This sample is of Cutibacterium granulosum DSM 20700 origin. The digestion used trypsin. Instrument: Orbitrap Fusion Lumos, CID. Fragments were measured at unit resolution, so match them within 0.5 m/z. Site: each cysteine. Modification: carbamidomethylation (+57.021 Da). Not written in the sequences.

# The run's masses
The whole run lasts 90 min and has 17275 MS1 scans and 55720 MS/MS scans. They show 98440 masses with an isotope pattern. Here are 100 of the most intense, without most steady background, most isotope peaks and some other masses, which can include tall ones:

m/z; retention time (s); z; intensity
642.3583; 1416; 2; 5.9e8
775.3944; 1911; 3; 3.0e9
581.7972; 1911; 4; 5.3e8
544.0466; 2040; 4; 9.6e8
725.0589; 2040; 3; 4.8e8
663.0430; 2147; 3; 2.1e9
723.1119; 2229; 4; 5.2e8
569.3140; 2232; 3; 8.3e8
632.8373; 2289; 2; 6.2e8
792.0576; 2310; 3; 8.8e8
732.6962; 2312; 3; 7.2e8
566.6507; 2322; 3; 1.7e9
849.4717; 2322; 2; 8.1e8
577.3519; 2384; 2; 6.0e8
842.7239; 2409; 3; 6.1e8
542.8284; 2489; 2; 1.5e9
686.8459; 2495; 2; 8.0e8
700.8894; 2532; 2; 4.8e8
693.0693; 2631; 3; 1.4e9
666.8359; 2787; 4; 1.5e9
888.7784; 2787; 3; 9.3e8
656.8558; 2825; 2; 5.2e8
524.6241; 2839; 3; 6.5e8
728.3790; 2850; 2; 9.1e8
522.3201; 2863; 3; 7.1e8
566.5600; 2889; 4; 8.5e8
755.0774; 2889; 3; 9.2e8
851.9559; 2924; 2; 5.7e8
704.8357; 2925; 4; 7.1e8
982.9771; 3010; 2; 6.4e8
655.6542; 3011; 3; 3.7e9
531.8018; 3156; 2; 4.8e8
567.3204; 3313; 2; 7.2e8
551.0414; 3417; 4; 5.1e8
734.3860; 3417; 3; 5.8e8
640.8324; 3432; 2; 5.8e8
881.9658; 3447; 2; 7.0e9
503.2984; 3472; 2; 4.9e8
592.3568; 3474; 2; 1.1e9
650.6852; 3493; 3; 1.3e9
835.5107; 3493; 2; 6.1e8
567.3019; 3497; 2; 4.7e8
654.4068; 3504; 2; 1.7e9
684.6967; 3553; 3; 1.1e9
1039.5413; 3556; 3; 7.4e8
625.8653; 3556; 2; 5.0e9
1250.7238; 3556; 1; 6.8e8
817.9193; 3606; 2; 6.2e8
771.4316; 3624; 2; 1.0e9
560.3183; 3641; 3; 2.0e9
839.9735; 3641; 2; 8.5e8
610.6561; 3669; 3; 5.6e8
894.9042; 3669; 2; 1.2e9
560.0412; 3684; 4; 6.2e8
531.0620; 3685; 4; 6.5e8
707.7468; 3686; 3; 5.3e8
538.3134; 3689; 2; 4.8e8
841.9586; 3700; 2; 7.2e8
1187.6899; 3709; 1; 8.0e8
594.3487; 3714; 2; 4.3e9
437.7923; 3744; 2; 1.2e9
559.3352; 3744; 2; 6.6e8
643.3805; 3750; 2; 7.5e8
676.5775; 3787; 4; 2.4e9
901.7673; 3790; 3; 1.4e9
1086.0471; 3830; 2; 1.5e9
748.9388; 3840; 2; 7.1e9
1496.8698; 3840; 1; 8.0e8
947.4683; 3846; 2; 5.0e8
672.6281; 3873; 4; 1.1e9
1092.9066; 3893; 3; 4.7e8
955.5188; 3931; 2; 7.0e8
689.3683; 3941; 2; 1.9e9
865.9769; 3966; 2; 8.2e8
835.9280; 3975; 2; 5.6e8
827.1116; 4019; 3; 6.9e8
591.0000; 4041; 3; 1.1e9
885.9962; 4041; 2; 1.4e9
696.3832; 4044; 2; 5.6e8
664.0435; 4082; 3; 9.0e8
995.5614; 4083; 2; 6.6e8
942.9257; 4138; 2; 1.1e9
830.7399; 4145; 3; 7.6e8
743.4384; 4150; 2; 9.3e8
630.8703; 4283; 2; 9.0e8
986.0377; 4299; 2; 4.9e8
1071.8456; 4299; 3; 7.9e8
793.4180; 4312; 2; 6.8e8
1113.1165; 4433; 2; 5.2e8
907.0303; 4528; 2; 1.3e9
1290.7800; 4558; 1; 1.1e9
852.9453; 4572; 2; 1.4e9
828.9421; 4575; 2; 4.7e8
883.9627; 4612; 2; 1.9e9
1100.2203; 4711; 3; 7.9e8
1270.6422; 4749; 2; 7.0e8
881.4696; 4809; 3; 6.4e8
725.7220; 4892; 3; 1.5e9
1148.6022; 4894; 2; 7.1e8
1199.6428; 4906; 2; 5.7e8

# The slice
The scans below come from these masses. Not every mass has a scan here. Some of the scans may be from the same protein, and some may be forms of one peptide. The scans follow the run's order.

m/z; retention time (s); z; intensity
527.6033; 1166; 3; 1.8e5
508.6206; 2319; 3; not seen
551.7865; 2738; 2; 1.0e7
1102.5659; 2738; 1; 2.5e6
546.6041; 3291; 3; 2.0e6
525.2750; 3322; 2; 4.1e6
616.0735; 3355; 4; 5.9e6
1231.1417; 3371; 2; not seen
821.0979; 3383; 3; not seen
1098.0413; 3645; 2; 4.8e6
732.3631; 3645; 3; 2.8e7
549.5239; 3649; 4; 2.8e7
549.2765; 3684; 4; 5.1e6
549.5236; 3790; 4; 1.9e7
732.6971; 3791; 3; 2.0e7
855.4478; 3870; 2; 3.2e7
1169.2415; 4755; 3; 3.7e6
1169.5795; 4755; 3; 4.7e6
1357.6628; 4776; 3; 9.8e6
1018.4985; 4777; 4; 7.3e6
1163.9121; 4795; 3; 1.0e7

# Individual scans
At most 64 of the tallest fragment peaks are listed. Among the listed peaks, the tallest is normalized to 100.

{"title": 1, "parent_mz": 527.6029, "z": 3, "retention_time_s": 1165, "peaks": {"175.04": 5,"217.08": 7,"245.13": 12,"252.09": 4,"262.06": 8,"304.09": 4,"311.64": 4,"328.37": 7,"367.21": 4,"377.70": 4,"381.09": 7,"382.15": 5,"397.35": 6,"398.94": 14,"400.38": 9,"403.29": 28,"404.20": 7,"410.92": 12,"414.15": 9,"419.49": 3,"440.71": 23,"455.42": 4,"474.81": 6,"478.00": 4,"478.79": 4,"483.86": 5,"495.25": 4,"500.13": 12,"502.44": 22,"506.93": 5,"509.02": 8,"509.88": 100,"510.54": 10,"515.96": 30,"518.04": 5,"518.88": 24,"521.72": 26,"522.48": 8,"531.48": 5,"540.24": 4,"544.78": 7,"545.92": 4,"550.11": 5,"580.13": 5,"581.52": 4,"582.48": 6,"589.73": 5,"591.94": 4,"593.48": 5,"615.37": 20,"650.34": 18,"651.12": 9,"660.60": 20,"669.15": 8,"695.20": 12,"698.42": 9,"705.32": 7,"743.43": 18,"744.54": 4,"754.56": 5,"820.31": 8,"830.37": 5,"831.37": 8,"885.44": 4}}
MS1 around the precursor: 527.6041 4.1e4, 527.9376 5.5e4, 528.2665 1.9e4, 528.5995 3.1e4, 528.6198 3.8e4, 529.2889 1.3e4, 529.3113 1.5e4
Proposed peptide: FNHGGHTSQLVVER (very strong)
What each peak is: 175.04 -> y1, 245.13 -> b2-NH3, 262.06 -> b2, 304.09 -> y2, 403.29 -> y3, 404.20 -> y3 M+1, 410.92 -> b8-H2O 2+, 440.71 -> y12 3+, 483.86 -> b9 2+, 495.25 -> b5-H2O, 502.44 -> y4, 521.72 -> precursor-H2O 3+, 540.24 -> b10 2+, 591.94 -> y11 2+, 615.37 -> y5, 650.34 -> b6, 660.60 -> y12 2+, 743.43 -> y6, 744.54 -> y6 M+1

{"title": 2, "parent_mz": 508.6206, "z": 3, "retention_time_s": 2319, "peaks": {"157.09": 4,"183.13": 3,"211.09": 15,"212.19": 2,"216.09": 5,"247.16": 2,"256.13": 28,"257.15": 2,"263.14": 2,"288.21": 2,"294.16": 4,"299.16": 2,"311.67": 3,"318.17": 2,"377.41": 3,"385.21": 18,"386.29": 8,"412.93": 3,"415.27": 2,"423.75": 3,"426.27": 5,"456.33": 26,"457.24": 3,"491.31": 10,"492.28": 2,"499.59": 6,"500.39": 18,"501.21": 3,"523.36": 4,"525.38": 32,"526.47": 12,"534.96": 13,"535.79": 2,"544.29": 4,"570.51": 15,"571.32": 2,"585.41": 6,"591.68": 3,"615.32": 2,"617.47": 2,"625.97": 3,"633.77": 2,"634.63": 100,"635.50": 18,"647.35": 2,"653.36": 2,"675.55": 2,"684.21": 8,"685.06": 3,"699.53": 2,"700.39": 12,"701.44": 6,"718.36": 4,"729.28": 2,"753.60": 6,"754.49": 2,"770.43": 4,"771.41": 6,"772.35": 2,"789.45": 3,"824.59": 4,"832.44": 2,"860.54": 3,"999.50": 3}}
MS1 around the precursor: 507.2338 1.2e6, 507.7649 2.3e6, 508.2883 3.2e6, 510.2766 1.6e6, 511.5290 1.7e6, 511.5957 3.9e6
Proposed peptide: RVAVVPMADEAPLR (strong)
What each peak is: 157.09 -> y1-H2O, 256.13 -> b2, 288.21 -> y2, 385.21 -> y3, 412.93 -> b8 2+, 426.27 -> b4, 456.33 -> y4, 457.24 -> y4 M+1, 491.31 -> y9-H2O 2+, 500.39 -> y9 2+, 525.38 -> b5, 526.47 -> b5 M+1, 534.96 -> b10 2+, 570.51 -> b11 2+, 585.41 -> y5, 634.63 -> y12 2+, 700.39 -> y6, 701.44 -> y6 M+1, 753.60 -> b7, 754.49 -> b7 M+1, 771.41 -> y7, 772.35 -> y7 M+1, 824.59 -> b8, 999.50 -> y9

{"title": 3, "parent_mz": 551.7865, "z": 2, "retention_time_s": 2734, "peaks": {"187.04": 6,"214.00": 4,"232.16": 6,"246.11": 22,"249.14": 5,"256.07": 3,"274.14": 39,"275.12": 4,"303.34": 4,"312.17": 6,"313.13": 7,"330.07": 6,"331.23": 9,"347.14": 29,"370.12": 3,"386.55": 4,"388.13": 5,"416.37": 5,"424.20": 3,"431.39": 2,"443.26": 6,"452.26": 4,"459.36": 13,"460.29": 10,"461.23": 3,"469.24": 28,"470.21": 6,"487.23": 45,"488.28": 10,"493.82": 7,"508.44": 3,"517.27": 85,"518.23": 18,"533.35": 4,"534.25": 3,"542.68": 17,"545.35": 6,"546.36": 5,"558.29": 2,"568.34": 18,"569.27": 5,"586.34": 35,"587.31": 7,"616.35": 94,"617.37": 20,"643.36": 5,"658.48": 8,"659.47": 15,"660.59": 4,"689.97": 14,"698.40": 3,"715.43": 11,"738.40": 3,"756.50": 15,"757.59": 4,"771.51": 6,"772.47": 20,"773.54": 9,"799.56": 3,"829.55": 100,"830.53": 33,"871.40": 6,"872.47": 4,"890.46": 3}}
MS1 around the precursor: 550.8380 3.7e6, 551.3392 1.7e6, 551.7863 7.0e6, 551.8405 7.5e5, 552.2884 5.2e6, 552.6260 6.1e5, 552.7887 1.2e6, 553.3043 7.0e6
Proposed peptide: SWGGVVGIDGR (very strong)
What each peak is: 232.16 -> y2, 246.11 -> a2, 256.07 -> b2-H2O, 274.14 -> b2, 313.13 -> b3-H2O, 331.23 -> b3, 347.14 -> y3, 370.12 -> b4-H2O, 388.13 -> b4, 443.26 -> y4-NH3, 460.29 -> y4, 461.23 -> y4 M+1, 469.24 -> b5-H2O, 470.21 -> b5-H2O M+1, 487.23 -> b5, 488.28 -> b5 M+1, 517.27 -> y5, 518.23 -> y5 M+1, 542.68 -> precursor-H2O 2+, 558.29 -> a6, 568.34 -> b6-H2O, 569.27 -> b6-H2O M+1, 586.34 -> b6, 587.31 -> b6 M+1, 616.35 -> y6, 617.37 -> y6 M+1, 643.36 -> b7, 698.40 -> y7-NH3, 715.43 -> y7, 738.40 -> b8-H2O, 756.50 -> b8, 757.59 -> b8 M+1, 772.47 -> y8, 773.54 -> y8 M+1, 829.55 -> y9, 830.53 -> y9 M+1, 871.40 -> b9, 872.47 -> b9 M+1

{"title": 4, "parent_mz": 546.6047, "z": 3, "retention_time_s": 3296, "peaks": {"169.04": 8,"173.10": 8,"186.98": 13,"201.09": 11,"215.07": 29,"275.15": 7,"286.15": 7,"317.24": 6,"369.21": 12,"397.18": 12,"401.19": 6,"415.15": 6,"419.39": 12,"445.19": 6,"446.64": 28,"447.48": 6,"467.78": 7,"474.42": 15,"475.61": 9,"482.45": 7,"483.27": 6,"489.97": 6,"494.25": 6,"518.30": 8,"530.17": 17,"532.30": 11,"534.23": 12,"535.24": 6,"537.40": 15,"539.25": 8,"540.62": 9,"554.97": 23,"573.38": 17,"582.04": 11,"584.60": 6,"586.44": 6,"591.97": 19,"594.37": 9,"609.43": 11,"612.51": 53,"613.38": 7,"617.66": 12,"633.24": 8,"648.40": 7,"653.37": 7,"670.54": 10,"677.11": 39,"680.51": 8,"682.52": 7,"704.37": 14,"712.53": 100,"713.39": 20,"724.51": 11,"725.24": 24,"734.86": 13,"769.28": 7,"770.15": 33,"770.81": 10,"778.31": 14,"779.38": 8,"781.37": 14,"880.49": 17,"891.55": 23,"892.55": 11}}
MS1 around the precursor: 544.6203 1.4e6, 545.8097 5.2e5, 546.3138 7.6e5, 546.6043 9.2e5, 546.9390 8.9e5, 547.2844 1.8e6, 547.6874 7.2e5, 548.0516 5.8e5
Proposed peptide: VDAEDPAHVAVDLMR (very strong)
What each peak is: 186.98 -> a2, 215.07 -> b2, 286.15 -> b3, 317.24 -> y5 2+, 397.18 -> b4-H2O, 401.19 -> y3-H2O, 415.15 -> b4, 467.78 -> b9 2+, 494.25 -> b10-H2O 2+, 530.17 -> b5, 534.23 -> y4, 535.24 -> y4 M+1, 540.62 -> precursor-H2O 3+, 554.97 -> y10 2+, 612.51 -> y11 2+, 633.24 -> y5, 677.11 -> y12 2+, 704.37 -> y6, 712.53 -> y13 2+, 770.15 -> y14 2+

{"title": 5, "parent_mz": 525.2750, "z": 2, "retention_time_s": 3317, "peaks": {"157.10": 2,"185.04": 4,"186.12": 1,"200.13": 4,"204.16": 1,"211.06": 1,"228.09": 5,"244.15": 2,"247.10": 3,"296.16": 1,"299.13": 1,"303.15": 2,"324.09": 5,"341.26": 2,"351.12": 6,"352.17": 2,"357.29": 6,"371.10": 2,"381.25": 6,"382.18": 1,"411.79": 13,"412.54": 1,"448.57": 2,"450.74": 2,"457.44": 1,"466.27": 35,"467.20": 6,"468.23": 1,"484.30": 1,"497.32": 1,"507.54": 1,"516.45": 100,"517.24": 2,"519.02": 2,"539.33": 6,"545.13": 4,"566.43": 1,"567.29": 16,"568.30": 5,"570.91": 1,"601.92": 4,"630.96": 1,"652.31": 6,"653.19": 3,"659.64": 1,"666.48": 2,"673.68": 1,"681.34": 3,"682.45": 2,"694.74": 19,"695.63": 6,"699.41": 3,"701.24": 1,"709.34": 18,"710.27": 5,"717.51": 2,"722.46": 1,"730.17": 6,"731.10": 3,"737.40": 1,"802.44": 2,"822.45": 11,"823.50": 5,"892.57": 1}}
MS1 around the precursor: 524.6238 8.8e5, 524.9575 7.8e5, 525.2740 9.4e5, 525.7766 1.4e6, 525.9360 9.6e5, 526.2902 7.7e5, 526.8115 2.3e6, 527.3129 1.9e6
Proposed peptide: QVLGWDFGK (very strong)
What each peak is: 200.13 -> a2, 228.09 -> b2, 351.12 -> y3, 352.17 -> y3 M+1, 381.25 -> b4-NH3, 382.18 -> b4-NH3 M+1, 411.79 -> y7 2+, 466.27 -> y4, 467.20 -> y4 M+1, 516.45 -> precursor-H2O 2+, 567.29 -> b5-NH3, 568.30 -> b5-NH3 M+1, 652.31 -> y5, 653.19 -> y5 M+1, 681.34 -> b6-H2O, 699.41 -> b6, 709.34 -> y6, 710.27 -> y6 M+1, 822.45 -> y7, 823.50 -> y7 M+1

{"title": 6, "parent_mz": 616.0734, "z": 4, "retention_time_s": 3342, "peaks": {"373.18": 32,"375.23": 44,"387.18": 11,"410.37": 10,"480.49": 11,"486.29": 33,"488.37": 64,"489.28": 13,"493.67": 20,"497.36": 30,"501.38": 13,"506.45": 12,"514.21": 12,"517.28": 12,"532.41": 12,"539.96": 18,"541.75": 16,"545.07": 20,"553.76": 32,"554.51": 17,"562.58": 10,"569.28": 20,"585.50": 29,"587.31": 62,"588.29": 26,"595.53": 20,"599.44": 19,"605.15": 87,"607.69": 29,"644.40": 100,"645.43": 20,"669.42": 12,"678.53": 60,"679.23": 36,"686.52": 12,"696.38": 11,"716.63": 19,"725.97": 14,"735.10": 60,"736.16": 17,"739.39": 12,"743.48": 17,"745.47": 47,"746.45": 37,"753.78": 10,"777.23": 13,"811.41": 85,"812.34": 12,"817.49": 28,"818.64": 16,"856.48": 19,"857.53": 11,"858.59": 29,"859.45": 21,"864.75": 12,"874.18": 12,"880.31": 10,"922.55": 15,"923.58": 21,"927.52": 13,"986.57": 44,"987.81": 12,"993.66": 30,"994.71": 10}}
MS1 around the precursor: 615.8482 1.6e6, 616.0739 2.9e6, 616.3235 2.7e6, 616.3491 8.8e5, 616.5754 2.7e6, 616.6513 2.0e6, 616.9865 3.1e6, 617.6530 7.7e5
Proposed peptide: LGHDLSLGEALEGSAGHTVELTVR (strong)
What each peak is: 375.23 -> y3, 488.37 -> y4, 489.28 -> y4 M+1, 553.76 -> b11 2+, 678.53 -> y13 2+, 725.97 -> b15 2+ or y14-H2O 2+, 735.10 -> y14 2+, 817.49 -> y7, 818.64 -> y7 M+1, 922.55 -> b9, 993.66 -> b10, 994.71 -> b10 M+1

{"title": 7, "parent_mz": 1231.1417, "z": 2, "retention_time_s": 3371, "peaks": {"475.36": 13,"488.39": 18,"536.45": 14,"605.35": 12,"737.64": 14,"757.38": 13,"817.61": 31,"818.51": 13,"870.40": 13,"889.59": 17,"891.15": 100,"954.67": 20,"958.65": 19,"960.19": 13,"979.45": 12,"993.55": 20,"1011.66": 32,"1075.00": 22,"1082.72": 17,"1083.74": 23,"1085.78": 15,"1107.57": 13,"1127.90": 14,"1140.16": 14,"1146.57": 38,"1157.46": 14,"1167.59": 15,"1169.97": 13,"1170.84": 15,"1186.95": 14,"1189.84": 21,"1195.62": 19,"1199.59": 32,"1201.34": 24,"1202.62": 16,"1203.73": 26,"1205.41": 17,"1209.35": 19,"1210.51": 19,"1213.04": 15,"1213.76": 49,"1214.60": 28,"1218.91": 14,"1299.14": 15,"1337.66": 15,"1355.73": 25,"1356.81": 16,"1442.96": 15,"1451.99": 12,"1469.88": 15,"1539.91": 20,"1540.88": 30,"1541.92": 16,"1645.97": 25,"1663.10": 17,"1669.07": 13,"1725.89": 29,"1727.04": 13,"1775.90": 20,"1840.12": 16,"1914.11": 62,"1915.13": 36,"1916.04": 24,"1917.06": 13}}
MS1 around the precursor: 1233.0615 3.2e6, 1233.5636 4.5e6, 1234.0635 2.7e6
Same neutral mass as scan 6, in a different charge state and at about the same time. Shared peaks include scan 6's b10, y4 and y7.
Proposed peptide: LGHDLSLGEALEGSAGHTVELTVR (very strong)
What each peak is: 488.39 -> y4, 536.45 -> b5, 605.35 -> b6-H2O, 817.61 -> y7, 818.51 -> y7 M+1, 954.67 -> y8, 993.55 -> b10, 1011.66 -> y9, 1082.72 -> y10, 1146.57 -> y22 2+, 1355.73 -> y13, 1356.81 -> y13 M+1, 1539.91 -> y15, 1669.07 -> y16, 1725.89 -> y17, 1727.04 -> y17 M+1

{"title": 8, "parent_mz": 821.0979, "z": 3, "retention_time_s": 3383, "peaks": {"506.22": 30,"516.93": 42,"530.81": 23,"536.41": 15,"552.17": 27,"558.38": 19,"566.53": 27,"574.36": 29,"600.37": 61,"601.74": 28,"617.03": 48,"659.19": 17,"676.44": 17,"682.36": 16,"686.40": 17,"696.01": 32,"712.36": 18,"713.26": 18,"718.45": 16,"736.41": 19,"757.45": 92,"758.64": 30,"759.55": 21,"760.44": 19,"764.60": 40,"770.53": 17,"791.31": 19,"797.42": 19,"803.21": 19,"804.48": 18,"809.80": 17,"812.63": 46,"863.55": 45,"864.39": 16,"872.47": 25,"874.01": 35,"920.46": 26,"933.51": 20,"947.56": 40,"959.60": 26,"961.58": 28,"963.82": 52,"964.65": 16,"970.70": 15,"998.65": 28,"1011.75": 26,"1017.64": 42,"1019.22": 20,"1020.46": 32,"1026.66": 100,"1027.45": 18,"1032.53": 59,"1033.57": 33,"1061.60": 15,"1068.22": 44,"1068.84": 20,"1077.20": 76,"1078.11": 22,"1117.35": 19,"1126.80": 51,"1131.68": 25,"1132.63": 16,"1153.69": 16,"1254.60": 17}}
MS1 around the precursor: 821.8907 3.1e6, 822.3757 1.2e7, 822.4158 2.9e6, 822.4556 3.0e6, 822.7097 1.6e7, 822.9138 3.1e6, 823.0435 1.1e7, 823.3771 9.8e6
Proposed peptide: LGHDLSLGEALEGSAGHTVELTVR (strong)
What each peak is: 536.41 -> b5, 718.45 -> b7-H2O, 736.41 -> b7, 764.60 -> y22 3+, 770.53 -> y15 2+, 863.55 -> y17 2+, 920.46 -> y18 2+, 963.82 -> y19 2+, 1011.75 -> y9 or y20-NH3 2+, 1020.46 -> y20 2+

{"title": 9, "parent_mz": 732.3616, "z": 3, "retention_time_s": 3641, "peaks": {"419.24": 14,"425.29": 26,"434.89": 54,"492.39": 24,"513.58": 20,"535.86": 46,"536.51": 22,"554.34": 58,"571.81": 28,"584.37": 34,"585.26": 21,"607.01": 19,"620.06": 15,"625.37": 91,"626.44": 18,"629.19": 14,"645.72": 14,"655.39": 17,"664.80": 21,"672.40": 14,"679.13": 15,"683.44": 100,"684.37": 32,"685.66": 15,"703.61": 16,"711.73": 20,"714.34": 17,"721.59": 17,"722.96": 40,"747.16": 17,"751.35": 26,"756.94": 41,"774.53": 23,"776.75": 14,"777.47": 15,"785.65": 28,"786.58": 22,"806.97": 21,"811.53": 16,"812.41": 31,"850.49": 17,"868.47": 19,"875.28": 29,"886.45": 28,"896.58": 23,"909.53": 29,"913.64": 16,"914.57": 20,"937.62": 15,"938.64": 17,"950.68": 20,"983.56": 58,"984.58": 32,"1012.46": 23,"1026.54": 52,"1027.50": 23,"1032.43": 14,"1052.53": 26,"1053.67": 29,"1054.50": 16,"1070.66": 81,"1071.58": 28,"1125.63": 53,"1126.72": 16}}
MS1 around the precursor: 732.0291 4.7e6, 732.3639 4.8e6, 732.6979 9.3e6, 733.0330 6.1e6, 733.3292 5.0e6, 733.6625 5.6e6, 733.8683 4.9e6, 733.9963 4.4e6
Proposed peptide: LGYLHVPDMVSN[+0.9840]GWAELHR (very strong)
What each peak is: 425.29 -> y3, 492.39 -> y8 2+, 535.86 -> y9 2+, 554.34 -> y4, 584.37 -> b5, 607.01 -> b11 2+, 625.37 -> y5, 626.44 -> y5 M+1, 655.39 -> a6 or b12-H2O 2+, 683.44 -> b6, 684.37 -> b6 M+1, 756.94 -> y13 2+, 811.53 -> y6, 812.41 -> b15-H2O 2+, 850.49 -> y7-H2O, 868.47 -> y7, 983.56 -> y8, 984.58 -> y8 M+1, 1026.54 -> b9, 1027.50 -> b9 M+1, 1070.66 -> y9, 1071.58 -> y9 M+1, 1125.63 -> b10, 1126.72 -> b10 M+1

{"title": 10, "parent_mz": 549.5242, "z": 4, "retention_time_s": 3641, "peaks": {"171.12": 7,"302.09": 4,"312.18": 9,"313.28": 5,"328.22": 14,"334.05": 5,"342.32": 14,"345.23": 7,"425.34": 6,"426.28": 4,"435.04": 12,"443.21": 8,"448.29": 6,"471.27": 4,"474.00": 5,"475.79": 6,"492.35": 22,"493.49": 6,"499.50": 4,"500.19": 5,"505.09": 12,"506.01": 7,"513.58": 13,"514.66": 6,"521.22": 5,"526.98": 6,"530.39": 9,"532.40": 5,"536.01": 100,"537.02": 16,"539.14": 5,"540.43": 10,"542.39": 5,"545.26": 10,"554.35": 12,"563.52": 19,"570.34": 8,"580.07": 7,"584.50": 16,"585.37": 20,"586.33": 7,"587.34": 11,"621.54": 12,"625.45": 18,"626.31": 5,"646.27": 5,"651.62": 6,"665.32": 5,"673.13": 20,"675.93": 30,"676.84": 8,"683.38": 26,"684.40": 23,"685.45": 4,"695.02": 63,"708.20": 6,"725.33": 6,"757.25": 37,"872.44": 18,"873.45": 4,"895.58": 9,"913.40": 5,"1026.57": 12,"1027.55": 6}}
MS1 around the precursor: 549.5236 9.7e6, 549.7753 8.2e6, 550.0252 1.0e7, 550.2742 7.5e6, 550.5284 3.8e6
Same neutral mass as scan 9, in a different charge state and at about the same time. The peaks in common include scan 9's b6, b9, y3, y4, y5, y8 2+, y9 2+ and y13 2+.
Proposed peptide: LGYLHVPDMVSN[+0.9840]GWAELHR (strong)
What each peak is: 171.12 -> b2, 312.18 -> y2, 342.32 -> b6 2+, 425.34 -> y3, 435.04 -> y7 2+, 448.29 -> b8 2+, 492.35 -> y8 2+, 505.09 -> b9-H2O 2+ or y13 3+, 536.01 -> y9 2+, 545.26 -> precursor-H2O 4+, 554.35 -> y4, 563.52 -> b10 2+, 584.50 -> b5, 585.37 -> y10 2+, 621.54 -> y16 3+, 625.45 -> y5, 626.31 -> y5 M+1, 675.93 -> y17 3+, 683.38 -> b6, 695.02 -> y18 3+, 757.25 -> y13 2+, 895.58 -> b8, 1026.57 -> b9, 1027.55 -> b9 M+1

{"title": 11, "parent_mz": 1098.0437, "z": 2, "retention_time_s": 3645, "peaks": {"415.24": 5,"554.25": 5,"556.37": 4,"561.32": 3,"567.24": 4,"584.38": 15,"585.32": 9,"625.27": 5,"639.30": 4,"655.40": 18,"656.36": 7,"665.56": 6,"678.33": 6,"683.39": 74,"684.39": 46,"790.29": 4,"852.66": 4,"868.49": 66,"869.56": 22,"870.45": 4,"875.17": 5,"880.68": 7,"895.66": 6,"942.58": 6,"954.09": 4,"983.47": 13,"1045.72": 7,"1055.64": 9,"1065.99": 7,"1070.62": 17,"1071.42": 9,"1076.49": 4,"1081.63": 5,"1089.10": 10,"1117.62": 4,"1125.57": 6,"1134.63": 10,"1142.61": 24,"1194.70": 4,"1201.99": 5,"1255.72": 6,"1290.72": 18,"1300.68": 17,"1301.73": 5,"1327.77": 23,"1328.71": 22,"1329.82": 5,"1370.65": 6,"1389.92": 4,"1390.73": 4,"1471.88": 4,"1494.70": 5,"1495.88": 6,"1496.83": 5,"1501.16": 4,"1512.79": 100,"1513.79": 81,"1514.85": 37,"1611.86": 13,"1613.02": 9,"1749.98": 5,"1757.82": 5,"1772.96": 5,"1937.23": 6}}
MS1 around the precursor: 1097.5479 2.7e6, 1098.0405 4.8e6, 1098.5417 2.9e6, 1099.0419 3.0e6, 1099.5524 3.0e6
Same neutral mass as scan 10, at another charge and at about the same time. Recurring here: scan 10's b5, b6, b8, y4 and y5.
Proposed peptide: LGYLHVPDMVSN[+0.9840]GWAELHR (very strong)
What each peak is: 554.25 -> y4, 556.37 -> a5, 584.38 -> b5, 625.27 -> y5, 655.40 -> a6 or b12-H2O 2+, 665.56 -> b6-H2O, 683.39 -> b6, 868.49 -> y7, 869.56 -> y7 M+1, 875.17 -> y15 2+, 895.66 -> b8, 942.58 -> b17 2+, 983.47 -> y8, 1070.62 -> y9, 1071.42 -> y9 M+1, 1089.10 -> precursor-H2O 2+, 1125.57 -> b10, 1194.70 -> b11-H2O, 1300.68 -> y11, 1301.73 -> y11 M+1, 1327.77 -> b12, 1328.71 -> b12 M+1, 1494.70 -> y13-H2O, 1512.79 -> y13, 1513.79 -> y13 M+1, 1611.86 -> y14, 1613.02 -> y14 M+1

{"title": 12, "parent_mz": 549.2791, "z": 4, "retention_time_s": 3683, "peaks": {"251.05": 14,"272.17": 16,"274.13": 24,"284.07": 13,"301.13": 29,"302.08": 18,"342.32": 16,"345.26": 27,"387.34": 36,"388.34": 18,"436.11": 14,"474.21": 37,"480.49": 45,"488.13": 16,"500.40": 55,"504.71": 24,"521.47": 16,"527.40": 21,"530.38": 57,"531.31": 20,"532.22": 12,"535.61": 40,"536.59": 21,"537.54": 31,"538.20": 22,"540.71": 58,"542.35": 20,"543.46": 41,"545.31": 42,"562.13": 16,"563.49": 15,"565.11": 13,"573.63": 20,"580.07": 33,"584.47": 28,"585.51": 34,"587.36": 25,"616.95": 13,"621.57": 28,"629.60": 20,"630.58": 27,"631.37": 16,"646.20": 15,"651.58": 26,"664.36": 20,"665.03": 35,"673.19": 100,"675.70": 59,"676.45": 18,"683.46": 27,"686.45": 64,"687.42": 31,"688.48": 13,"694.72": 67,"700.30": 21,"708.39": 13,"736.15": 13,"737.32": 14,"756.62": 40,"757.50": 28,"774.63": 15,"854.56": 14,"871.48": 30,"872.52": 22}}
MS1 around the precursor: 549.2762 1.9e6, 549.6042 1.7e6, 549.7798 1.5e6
Relative to scan 9, the neutral mass is about 0.98 Da lighter. Shared peaks include scan 9's b5, y9 2+ and y13 2+.
Proposed peptide: LGYLHVPDMVSNGWAELHR (moderate)
What each peak is: 342.32 -> b6 2+, 504.71 -> b9-H2O 2+ or y13 3+, 535.61 -> y9 2+, 563.49 -> b10 2+, 584.47 -> b5, 675.70 -> y17 3+, 683.46 -> b6 or b13-H2O 2+, 694.72 -> y18 3+, 756.62 -> y13 2+

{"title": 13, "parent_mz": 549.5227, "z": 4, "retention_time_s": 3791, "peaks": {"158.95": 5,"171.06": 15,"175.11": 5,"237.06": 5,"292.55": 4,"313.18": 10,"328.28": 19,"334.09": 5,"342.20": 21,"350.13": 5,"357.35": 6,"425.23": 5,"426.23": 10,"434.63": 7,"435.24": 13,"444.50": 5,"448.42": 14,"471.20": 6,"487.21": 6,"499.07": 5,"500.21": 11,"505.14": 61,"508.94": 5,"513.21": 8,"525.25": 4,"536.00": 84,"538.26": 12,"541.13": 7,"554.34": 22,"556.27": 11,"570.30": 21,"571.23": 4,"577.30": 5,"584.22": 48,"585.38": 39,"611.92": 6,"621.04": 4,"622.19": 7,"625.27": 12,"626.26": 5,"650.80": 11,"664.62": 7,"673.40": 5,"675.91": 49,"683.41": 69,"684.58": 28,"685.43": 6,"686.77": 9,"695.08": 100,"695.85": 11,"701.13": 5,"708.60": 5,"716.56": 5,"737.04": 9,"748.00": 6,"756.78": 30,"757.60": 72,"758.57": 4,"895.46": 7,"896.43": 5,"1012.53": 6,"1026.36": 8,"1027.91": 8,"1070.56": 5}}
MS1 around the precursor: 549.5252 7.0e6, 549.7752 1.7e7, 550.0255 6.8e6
The same neutral mass as scan 9, at another charge, but 2 min later. Shared peaks include that scan's b6, b9, y3, y4, y5, y9, y9 2+ and y13 2+.
Proposed peptide: LGYLHVPDMVSN[+0.9840]GWAELHR (strong)
What each peak is: 158.95 -> Imm-W, 171.06 -> b2, 175.11 -> y1, 313.18 -> y5 2+, 334.09 -> b3, 342.20 -> b6 2+, 425.23 -> y3, 448.42 -> b8 2+, 505.14 -> y13 3+, 536.00 -> y9 2+, 538.26 -> y14 3+, 554.34 -> y4, 556.27 -> a5, 584.22 -> b5, 625.27 -> y5, 626.26 -> y5 M+1, 650.80 -> y11 2+, 675.91 -> y17 3+, 683.41 -> b6, 684.58 -> b6 M+1, 695.08 -> y18 3+, 756.78 -> y13 2+, 895.46 -> b8, 896.43 -> b8 M+1, 1026.36 -> b9, 1070.56 -> y9

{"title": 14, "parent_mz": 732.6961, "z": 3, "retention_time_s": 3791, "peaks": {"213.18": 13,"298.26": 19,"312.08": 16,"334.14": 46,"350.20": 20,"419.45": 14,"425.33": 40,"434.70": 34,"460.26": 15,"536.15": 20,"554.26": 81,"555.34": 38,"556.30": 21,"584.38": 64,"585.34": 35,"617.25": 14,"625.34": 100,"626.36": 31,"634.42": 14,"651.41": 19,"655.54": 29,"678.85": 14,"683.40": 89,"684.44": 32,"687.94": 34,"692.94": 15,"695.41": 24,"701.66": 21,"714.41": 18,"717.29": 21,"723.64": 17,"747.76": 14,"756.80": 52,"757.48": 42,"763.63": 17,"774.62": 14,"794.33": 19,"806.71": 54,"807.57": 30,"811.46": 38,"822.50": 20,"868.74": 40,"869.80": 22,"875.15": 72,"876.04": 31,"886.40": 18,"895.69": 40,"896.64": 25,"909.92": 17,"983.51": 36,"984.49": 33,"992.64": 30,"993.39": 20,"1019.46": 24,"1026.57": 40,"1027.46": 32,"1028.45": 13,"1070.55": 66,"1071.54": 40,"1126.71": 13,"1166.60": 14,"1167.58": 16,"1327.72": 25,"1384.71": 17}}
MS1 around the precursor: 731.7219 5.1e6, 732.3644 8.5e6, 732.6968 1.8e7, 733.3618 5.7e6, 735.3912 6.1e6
Proposed peptide: LGYLHVPDMVSN[+0.9840]GWAELHR as its M+1 isotope (strong)
What each peak is: 213.18 -> y3 2+, 312.08 -> y2, 334.14 -> b3, 425.33 -> y3, 434.70 -> y7 2+ or y11 3+, 536.15 -> y9 2+, 554.26 -> y4, 555.34 -> y4 M+1, 584.38 -> b5, 625.34 -> y5, 626.36 -> y5 M+1, 655.54 -> b12-H2O 2+, 683.40 -> b6, 684.44 -> b6 M+1, 692.94 -> b13 2+, 756.80 -> y13 2+, 806.71 -> y14 2+, 811.46 -> y6, 875.15 -> y15 2+, 886.40 -> b16 2+, 983.51 -> y8, 1026.57 -> b9, 1027.46 -> b9 M+1, 1070.55 -> y9, 1071.54 -> y9 M+1, 1327.72 -> b12, 1384.71 -> b13

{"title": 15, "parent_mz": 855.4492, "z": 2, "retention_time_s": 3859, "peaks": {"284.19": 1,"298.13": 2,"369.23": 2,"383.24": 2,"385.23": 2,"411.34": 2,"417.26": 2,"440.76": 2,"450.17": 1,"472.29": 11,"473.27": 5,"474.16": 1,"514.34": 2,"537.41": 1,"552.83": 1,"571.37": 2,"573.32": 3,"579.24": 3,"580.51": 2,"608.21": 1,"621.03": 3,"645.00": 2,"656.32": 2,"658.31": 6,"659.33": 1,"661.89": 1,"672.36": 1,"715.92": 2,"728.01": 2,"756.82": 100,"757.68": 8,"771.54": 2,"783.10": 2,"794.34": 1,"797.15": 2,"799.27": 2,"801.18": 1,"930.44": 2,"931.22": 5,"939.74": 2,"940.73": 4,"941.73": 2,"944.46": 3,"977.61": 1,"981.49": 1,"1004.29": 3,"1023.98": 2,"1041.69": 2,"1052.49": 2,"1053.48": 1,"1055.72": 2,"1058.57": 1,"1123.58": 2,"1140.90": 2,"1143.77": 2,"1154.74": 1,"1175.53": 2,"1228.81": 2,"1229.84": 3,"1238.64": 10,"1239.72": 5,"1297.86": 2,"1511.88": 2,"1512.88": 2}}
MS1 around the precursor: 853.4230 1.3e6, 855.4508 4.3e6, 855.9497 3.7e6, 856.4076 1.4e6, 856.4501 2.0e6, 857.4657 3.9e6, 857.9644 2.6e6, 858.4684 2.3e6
Proposed peptide: VVPGESSDPLAWSPLR (very strong)
What each peak is: 385.23 -> y3, 472.29 -> y4, 658.31 -> y5, 659.33 -> y5 M+1, 756.82 -> y14 2+, 939.74 -> y8, 1052.49 -> b11, 1053.48 -> b11 M+1, 1228.81 -> y11, 1238.64 -> b12, 1239.72 -> b12 M+1

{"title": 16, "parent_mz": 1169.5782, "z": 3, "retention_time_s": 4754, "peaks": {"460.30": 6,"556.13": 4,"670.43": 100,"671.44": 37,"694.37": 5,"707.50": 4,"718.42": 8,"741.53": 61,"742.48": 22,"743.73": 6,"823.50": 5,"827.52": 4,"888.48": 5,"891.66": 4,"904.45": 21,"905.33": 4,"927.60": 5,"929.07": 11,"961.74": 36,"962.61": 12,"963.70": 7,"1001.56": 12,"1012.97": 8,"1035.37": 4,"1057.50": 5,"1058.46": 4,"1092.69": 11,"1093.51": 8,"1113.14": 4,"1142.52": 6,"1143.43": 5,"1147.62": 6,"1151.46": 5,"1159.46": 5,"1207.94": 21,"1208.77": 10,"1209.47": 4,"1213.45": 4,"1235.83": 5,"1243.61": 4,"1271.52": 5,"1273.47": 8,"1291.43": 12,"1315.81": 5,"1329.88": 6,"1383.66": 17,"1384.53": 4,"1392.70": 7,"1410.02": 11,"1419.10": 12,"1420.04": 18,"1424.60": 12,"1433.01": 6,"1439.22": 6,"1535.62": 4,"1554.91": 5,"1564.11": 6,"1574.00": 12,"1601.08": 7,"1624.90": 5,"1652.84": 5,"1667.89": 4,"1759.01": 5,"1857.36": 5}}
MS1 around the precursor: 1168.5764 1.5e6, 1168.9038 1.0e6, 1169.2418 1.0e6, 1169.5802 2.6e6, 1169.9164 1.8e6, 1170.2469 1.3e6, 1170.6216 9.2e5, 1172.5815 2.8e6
Proposed peptide: GPIVM[+15.9949]VTN[+0.9840]QWAGSDGDIVSAVTQAMGYAPIVGER (weak); alternatively GPIVM[+15.9949]VTNQWAGSDGDIVSAVTQAMGYAPIVGER as its M+1 isotope (very weak); alternatively GPIVM[+15.9949]VTNQ[+0.9840]WAGSDGDIVSAVTQAMGYAPIVGER (very weak)
Either deamidation, or the instrument picked a heavier isotope.
What each peak is (first sequence): 460.30 -> y4, 670.43 -> y6, 671.44 -> y6 M+1, 741.53 -> y7, 742.48 -> y7 M+1, 904.45 -> y8, 905.33 -> y8 M+1, 961.74 -> y9, 962.61 -> y9 M+1, 1092.69 -> y10, 1093.51 -> y10 M+1, 1207.94 -> b24 2+, 1271.52 -> b12, 1291.43 -> y12, 1383.66 -> b27 2+, 1392.70 -> y13, 1410.02 -> b28-H2O 2+, 1419.10 -> b28 2+, 1574.00 -> b31 2+, 1667.89 -> y32-H2O 2+, 1759.01 -> b17

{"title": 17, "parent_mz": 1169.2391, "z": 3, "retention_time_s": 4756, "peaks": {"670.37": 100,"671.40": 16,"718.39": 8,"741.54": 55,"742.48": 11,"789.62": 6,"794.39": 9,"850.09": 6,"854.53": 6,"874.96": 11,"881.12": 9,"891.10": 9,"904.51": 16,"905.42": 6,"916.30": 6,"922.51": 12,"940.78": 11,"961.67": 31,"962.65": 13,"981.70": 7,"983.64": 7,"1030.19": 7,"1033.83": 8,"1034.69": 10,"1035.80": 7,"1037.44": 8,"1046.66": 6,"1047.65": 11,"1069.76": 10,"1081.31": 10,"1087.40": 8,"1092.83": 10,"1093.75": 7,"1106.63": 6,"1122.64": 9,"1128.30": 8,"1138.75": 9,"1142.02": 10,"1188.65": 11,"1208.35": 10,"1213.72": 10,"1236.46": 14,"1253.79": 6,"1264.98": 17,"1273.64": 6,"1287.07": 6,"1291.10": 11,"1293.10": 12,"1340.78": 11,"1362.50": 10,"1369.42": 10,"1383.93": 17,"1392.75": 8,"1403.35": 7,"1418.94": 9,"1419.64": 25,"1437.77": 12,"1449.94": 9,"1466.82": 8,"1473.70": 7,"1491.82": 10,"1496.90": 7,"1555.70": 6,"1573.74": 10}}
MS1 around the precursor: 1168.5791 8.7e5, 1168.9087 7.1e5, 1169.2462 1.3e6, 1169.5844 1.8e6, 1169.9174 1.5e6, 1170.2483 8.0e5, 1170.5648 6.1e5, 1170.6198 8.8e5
Proposed peptide: GPIVM[+15.9949]VTNQWAGSDGDIVSAVTQAMGYAPIVGER (strong)
What each peak is: 670.37 -> y6, 671.40 -> y6 M+1, 741.54 -> y7, 742.48 -> y7 M+1, 874.96 -> y17 2+, 904.51 -> y8, 905.42 -> y8 M+1, 961.67 -> y9, 962.65 -> y9 M+1, 1092.83 -> y10, 1093.75 -> y10 M+1, 1213.72 -> b11, 1253.79 -> b12-NH3, 1340.78 -> b13-NH3, 1392.75 -> y13, 1418.94 -> b28 2+, 1473.70 -> y14-H2O, 1491.82 -> y14, 1496.90 -> y29 2+, 1573.74 -> b31 2+

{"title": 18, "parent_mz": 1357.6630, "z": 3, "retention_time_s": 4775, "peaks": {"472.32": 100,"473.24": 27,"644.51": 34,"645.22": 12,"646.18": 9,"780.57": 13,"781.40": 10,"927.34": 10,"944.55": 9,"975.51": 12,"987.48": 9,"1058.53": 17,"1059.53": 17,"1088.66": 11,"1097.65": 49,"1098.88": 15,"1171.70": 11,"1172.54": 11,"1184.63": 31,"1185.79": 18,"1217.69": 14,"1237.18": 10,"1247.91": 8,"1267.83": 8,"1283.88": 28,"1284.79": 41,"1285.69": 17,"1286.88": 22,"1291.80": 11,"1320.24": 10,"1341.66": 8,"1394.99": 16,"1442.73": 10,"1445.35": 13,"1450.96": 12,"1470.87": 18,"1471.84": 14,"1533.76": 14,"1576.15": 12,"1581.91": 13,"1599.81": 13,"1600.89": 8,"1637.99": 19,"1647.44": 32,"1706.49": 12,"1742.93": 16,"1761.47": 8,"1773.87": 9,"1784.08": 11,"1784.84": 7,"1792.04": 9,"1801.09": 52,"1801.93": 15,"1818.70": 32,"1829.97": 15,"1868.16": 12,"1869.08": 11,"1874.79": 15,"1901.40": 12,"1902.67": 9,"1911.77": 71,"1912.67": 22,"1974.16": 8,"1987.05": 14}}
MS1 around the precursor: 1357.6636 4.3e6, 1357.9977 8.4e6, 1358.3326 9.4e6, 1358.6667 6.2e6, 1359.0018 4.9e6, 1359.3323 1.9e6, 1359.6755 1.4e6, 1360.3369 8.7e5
Proposed peptide: IHSVDDLYDILWETVGELNTSHSYVSPAGLDGDPSLR (strong)
What each peak is: 472.32 -> y4, 473.24 -> y4 M+1, 644.51 -> y6, 780.57 -> b7, 1058.53 -> b9, 1097.65 -> y11, 1171.70 -> b10, 1184.63 -> y12, 1185.79 -> y12 M+1, 1283.88 -> y13, 1284.79 -> b11, 1285.69 -> b11 M+1, 1320.24 -> y36 3+, 1394.99 -> b24 2+, 1450.96 -> y27 2+, 1470.87 -> b12, 1471.84 -> b12 M+1, 1533.76 -> y15, 1581.91 -> b13-H2O, 1599.81 -> b13, 1600.89 -> b13 M+1, 1742.93 -> b32 2+

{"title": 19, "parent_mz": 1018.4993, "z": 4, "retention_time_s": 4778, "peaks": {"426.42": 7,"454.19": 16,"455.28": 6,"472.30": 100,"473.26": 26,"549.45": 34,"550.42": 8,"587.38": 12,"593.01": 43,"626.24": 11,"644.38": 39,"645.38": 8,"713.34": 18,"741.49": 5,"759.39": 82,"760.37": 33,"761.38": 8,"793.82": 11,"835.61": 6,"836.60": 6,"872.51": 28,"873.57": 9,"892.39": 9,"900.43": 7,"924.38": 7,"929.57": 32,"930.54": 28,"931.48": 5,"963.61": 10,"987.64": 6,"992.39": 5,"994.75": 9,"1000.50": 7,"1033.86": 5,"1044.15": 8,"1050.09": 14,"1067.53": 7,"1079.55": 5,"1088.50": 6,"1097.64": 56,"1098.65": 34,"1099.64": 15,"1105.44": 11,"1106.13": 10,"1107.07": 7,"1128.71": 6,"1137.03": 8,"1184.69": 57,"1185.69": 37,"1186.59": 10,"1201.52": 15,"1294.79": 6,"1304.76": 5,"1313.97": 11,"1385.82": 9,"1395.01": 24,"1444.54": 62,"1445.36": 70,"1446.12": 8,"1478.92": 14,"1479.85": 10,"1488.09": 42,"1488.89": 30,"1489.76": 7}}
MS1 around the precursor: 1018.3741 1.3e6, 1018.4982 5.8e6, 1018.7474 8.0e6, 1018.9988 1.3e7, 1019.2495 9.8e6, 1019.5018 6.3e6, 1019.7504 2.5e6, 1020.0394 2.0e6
The same neutral mass as scan 18, in a different charge state and at about the same time. The peaks in common include scan 18's b24 2+, y4, y6, y11 and y12.
Proposed peptide: IHSVDDLYDILWETVGELNTSHSYVSPAGLDGDPSLR (strong)
What each peak is: 472.30 -> y4, 473.26 -> y4 M+1, 549.45 -> y11 2+, 587.38 -> y5, 593.01 -> y12 2+, 644.38 -> y6, 645.38 -> y6 M+1, 741.49 -> y7-H2O, 759.39 -> y7, 760.37 -> y7 M+1, 872.51 -> y8, 873.57 -> y8 M+1, 900.43 -> b15 2+, 929.57 -> y9, 1000.50 -> y10, 1050.09 -> b18 2+, 1079.55 -> y11-H2O, 1097.64 -> y11, 1098.65 -> y11 M+1, 1184.69 -> y12, 1185.69 -> y12 M+1, 1201.52 -> b21 2+, 1385.82 -> b24-H2O 2+ or y26-NH3 2+, 1395.01 -> b24 2+, 1444.54 -> b25 2+, 1478.92 -> b26-H2O 2+, 1488.09 -> b26 2+

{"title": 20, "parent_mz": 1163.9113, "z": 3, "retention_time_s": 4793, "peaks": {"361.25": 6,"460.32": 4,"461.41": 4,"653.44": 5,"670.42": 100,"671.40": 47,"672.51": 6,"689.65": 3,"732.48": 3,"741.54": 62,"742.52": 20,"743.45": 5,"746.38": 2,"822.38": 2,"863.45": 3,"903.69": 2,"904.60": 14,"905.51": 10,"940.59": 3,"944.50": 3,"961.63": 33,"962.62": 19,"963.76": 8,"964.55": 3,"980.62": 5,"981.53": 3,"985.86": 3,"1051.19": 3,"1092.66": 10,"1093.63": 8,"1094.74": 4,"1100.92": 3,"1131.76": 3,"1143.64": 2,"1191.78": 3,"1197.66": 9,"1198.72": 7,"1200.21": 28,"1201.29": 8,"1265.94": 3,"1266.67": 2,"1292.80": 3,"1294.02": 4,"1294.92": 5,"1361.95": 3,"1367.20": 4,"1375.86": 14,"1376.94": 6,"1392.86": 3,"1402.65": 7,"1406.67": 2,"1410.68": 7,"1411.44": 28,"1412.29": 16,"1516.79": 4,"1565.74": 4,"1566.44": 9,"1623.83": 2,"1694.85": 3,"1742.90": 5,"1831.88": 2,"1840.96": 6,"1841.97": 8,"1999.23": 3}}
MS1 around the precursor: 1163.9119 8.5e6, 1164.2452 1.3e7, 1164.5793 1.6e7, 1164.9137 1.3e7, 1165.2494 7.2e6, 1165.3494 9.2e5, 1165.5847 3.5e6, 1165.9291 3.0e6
Relative to scan 17, this peptide measures about 15.98 Da lighter. Recurring here: that scan's y6, y7, y8, y9, y10 and y13. Shifted by that mass, divided by the ion's charge: scan 17's b11 to 1197.66, b28 2+ to 1410.68.
Proposed peptide: GPIVMVTNQWAGSDGDIVSAVTQAMGYAPIVGER (strong)
What each peak is: 361.25 -> y3, 460.32 -> y4, 653.44 -> y6-NH3, 670.42 -> y6, 671.40 -> y6 M+1, 741.54 -> y7, 742.52 -> y7 M+1, 746.38 -> y14 2+, 904.60 -> y8, 905.51 -> y8 M+1, 940.59 -> b9, 944.50 -> y9-NH3, 961.63 -> y9, 962.62 -> y9 M+1, 1092.66 -> y10, 1093.63 -> y10 M+1, 1197.66 -> b11, 1198.72 -> b11 M+1, 1266.67 -> y25-H2O 2+, 1392.86 -> y13, 1410.68 -> b28 2+, 1840.96 -> b18, 1841.97 -> b18 M+1

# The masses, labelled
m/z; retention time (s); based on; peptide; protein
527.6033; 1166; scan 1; FNHGGHTSQLVVER; Tricorn protease homolog (A0A9X5LTN7)
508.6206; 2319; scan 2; RVAVVPMADEAPLR; Tricorn protease homolog (A0A9X5LTN7)
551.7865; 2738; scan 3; SWGGVVGIDGR; Tricorn protease homolog (A0A9X5LTN7)
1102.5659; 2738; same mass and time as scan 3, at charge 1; SWGGVVGIDGR; Tricorn protease homolog (A0A9X5LTN7)
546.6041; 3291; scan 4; VDAEDPAHVAVDLMR; Tricorn protease homolog (A0A9X5LTN7)
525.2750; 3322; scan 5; QVLGWDFGK; Tricorn protease homolog (A0A9X5LTN7)
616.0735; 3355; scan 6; LGHDLSLGEALEGSAGHTVELTVR; Tricorn protease homolog (A0A9X5LTN7)
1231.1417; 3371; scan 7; LGHDLSLGEALEGSAGHTVELTVR; Tricorn protease homolog (A0A9X5LTN7)
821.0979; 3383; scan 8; LGHDLSLGEALEGSAGHTVELTVR; Tricorn protease homolog (A0A9X5LTN7)
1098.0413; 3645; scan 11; LGYLHVPDMVSN[+0.9840]GWAELHR; Tricorn protease homolog (A0A9X5LTN7)
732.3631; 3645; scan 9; LGYLHVPDMVSN[+0.9840]GWAELHR; Tricorn protease homolog (A0A9X5LTN7)
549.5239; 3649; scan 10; LGYLHVPDMVSN[+0.9840]GWAELHR; Tricorn protease homolog (A0A9X5LTN7)
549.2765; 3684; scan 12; LGYLHVPDMVSNGWAELHR (uncertain); Tricorn protease homolog (A0A9X5LTN7), if the peptide is right
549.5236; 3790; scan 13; LGYLHVPDMVSN[+0.9840]GWAELHR; Tricorn protease homolog (A0A9X5LTN7)
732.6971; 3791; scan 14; LGYLHVPDMVSN[+0.9840]GWAELHR as its M+1 isotope; Tricorn protease homolog (A0A9X5LTN7)
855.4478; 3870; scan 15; VVPGESSDPLAWSPLR; Tricorn protease homolog (A0A9X5LTN7)
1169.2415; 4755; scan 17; GPIVM[+15.9949]VTNQWAGSDGDIVSAVTQAMGYAPIVGER; Tricorn protease homolog (A0A9X5LTN7)
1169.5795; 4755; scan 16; GPIVM[+15.9949]VTN[+0.9840]QWAGSDGDIVSAVTQAMGYAPIVGER (uncertain); Tricorn protease homolog (A0A9X5LTN7)
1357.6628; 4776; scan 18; IHSVDDLYDILWETVGELNTSHSYVSPAGLDGDPSLR; Tricorn protease homolog (A0A9X5LTN7)
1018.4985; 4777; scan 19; IHSVDDLYDILWETVGELNTSHSYVSPAGLDGDPSLR; Tricorn protease homolog (A0A9X5LTN7)
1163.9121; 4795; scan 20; GPIVMVTNQWAGSDGDIVSAVTQAMGYAPIVGER; Tricorn protease homolog (A0A9X5LTN7)

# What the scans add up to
- Scans 1, 2, 3, 4, 5, 6, 7, 8, 9, 10, 11, 13, 14, 15, 16, 17, 18, 19 and 20: 10 peptides of Tricorn protease homolog (L860_05175, A0A9X5LTN7). These scans cover residues 675-689, 739-775, 796-811, 831-854, 861-874, 894-912, 929-942, 946-954 and 969-1013 of its 1097 residues. Scan 12 may belong here too.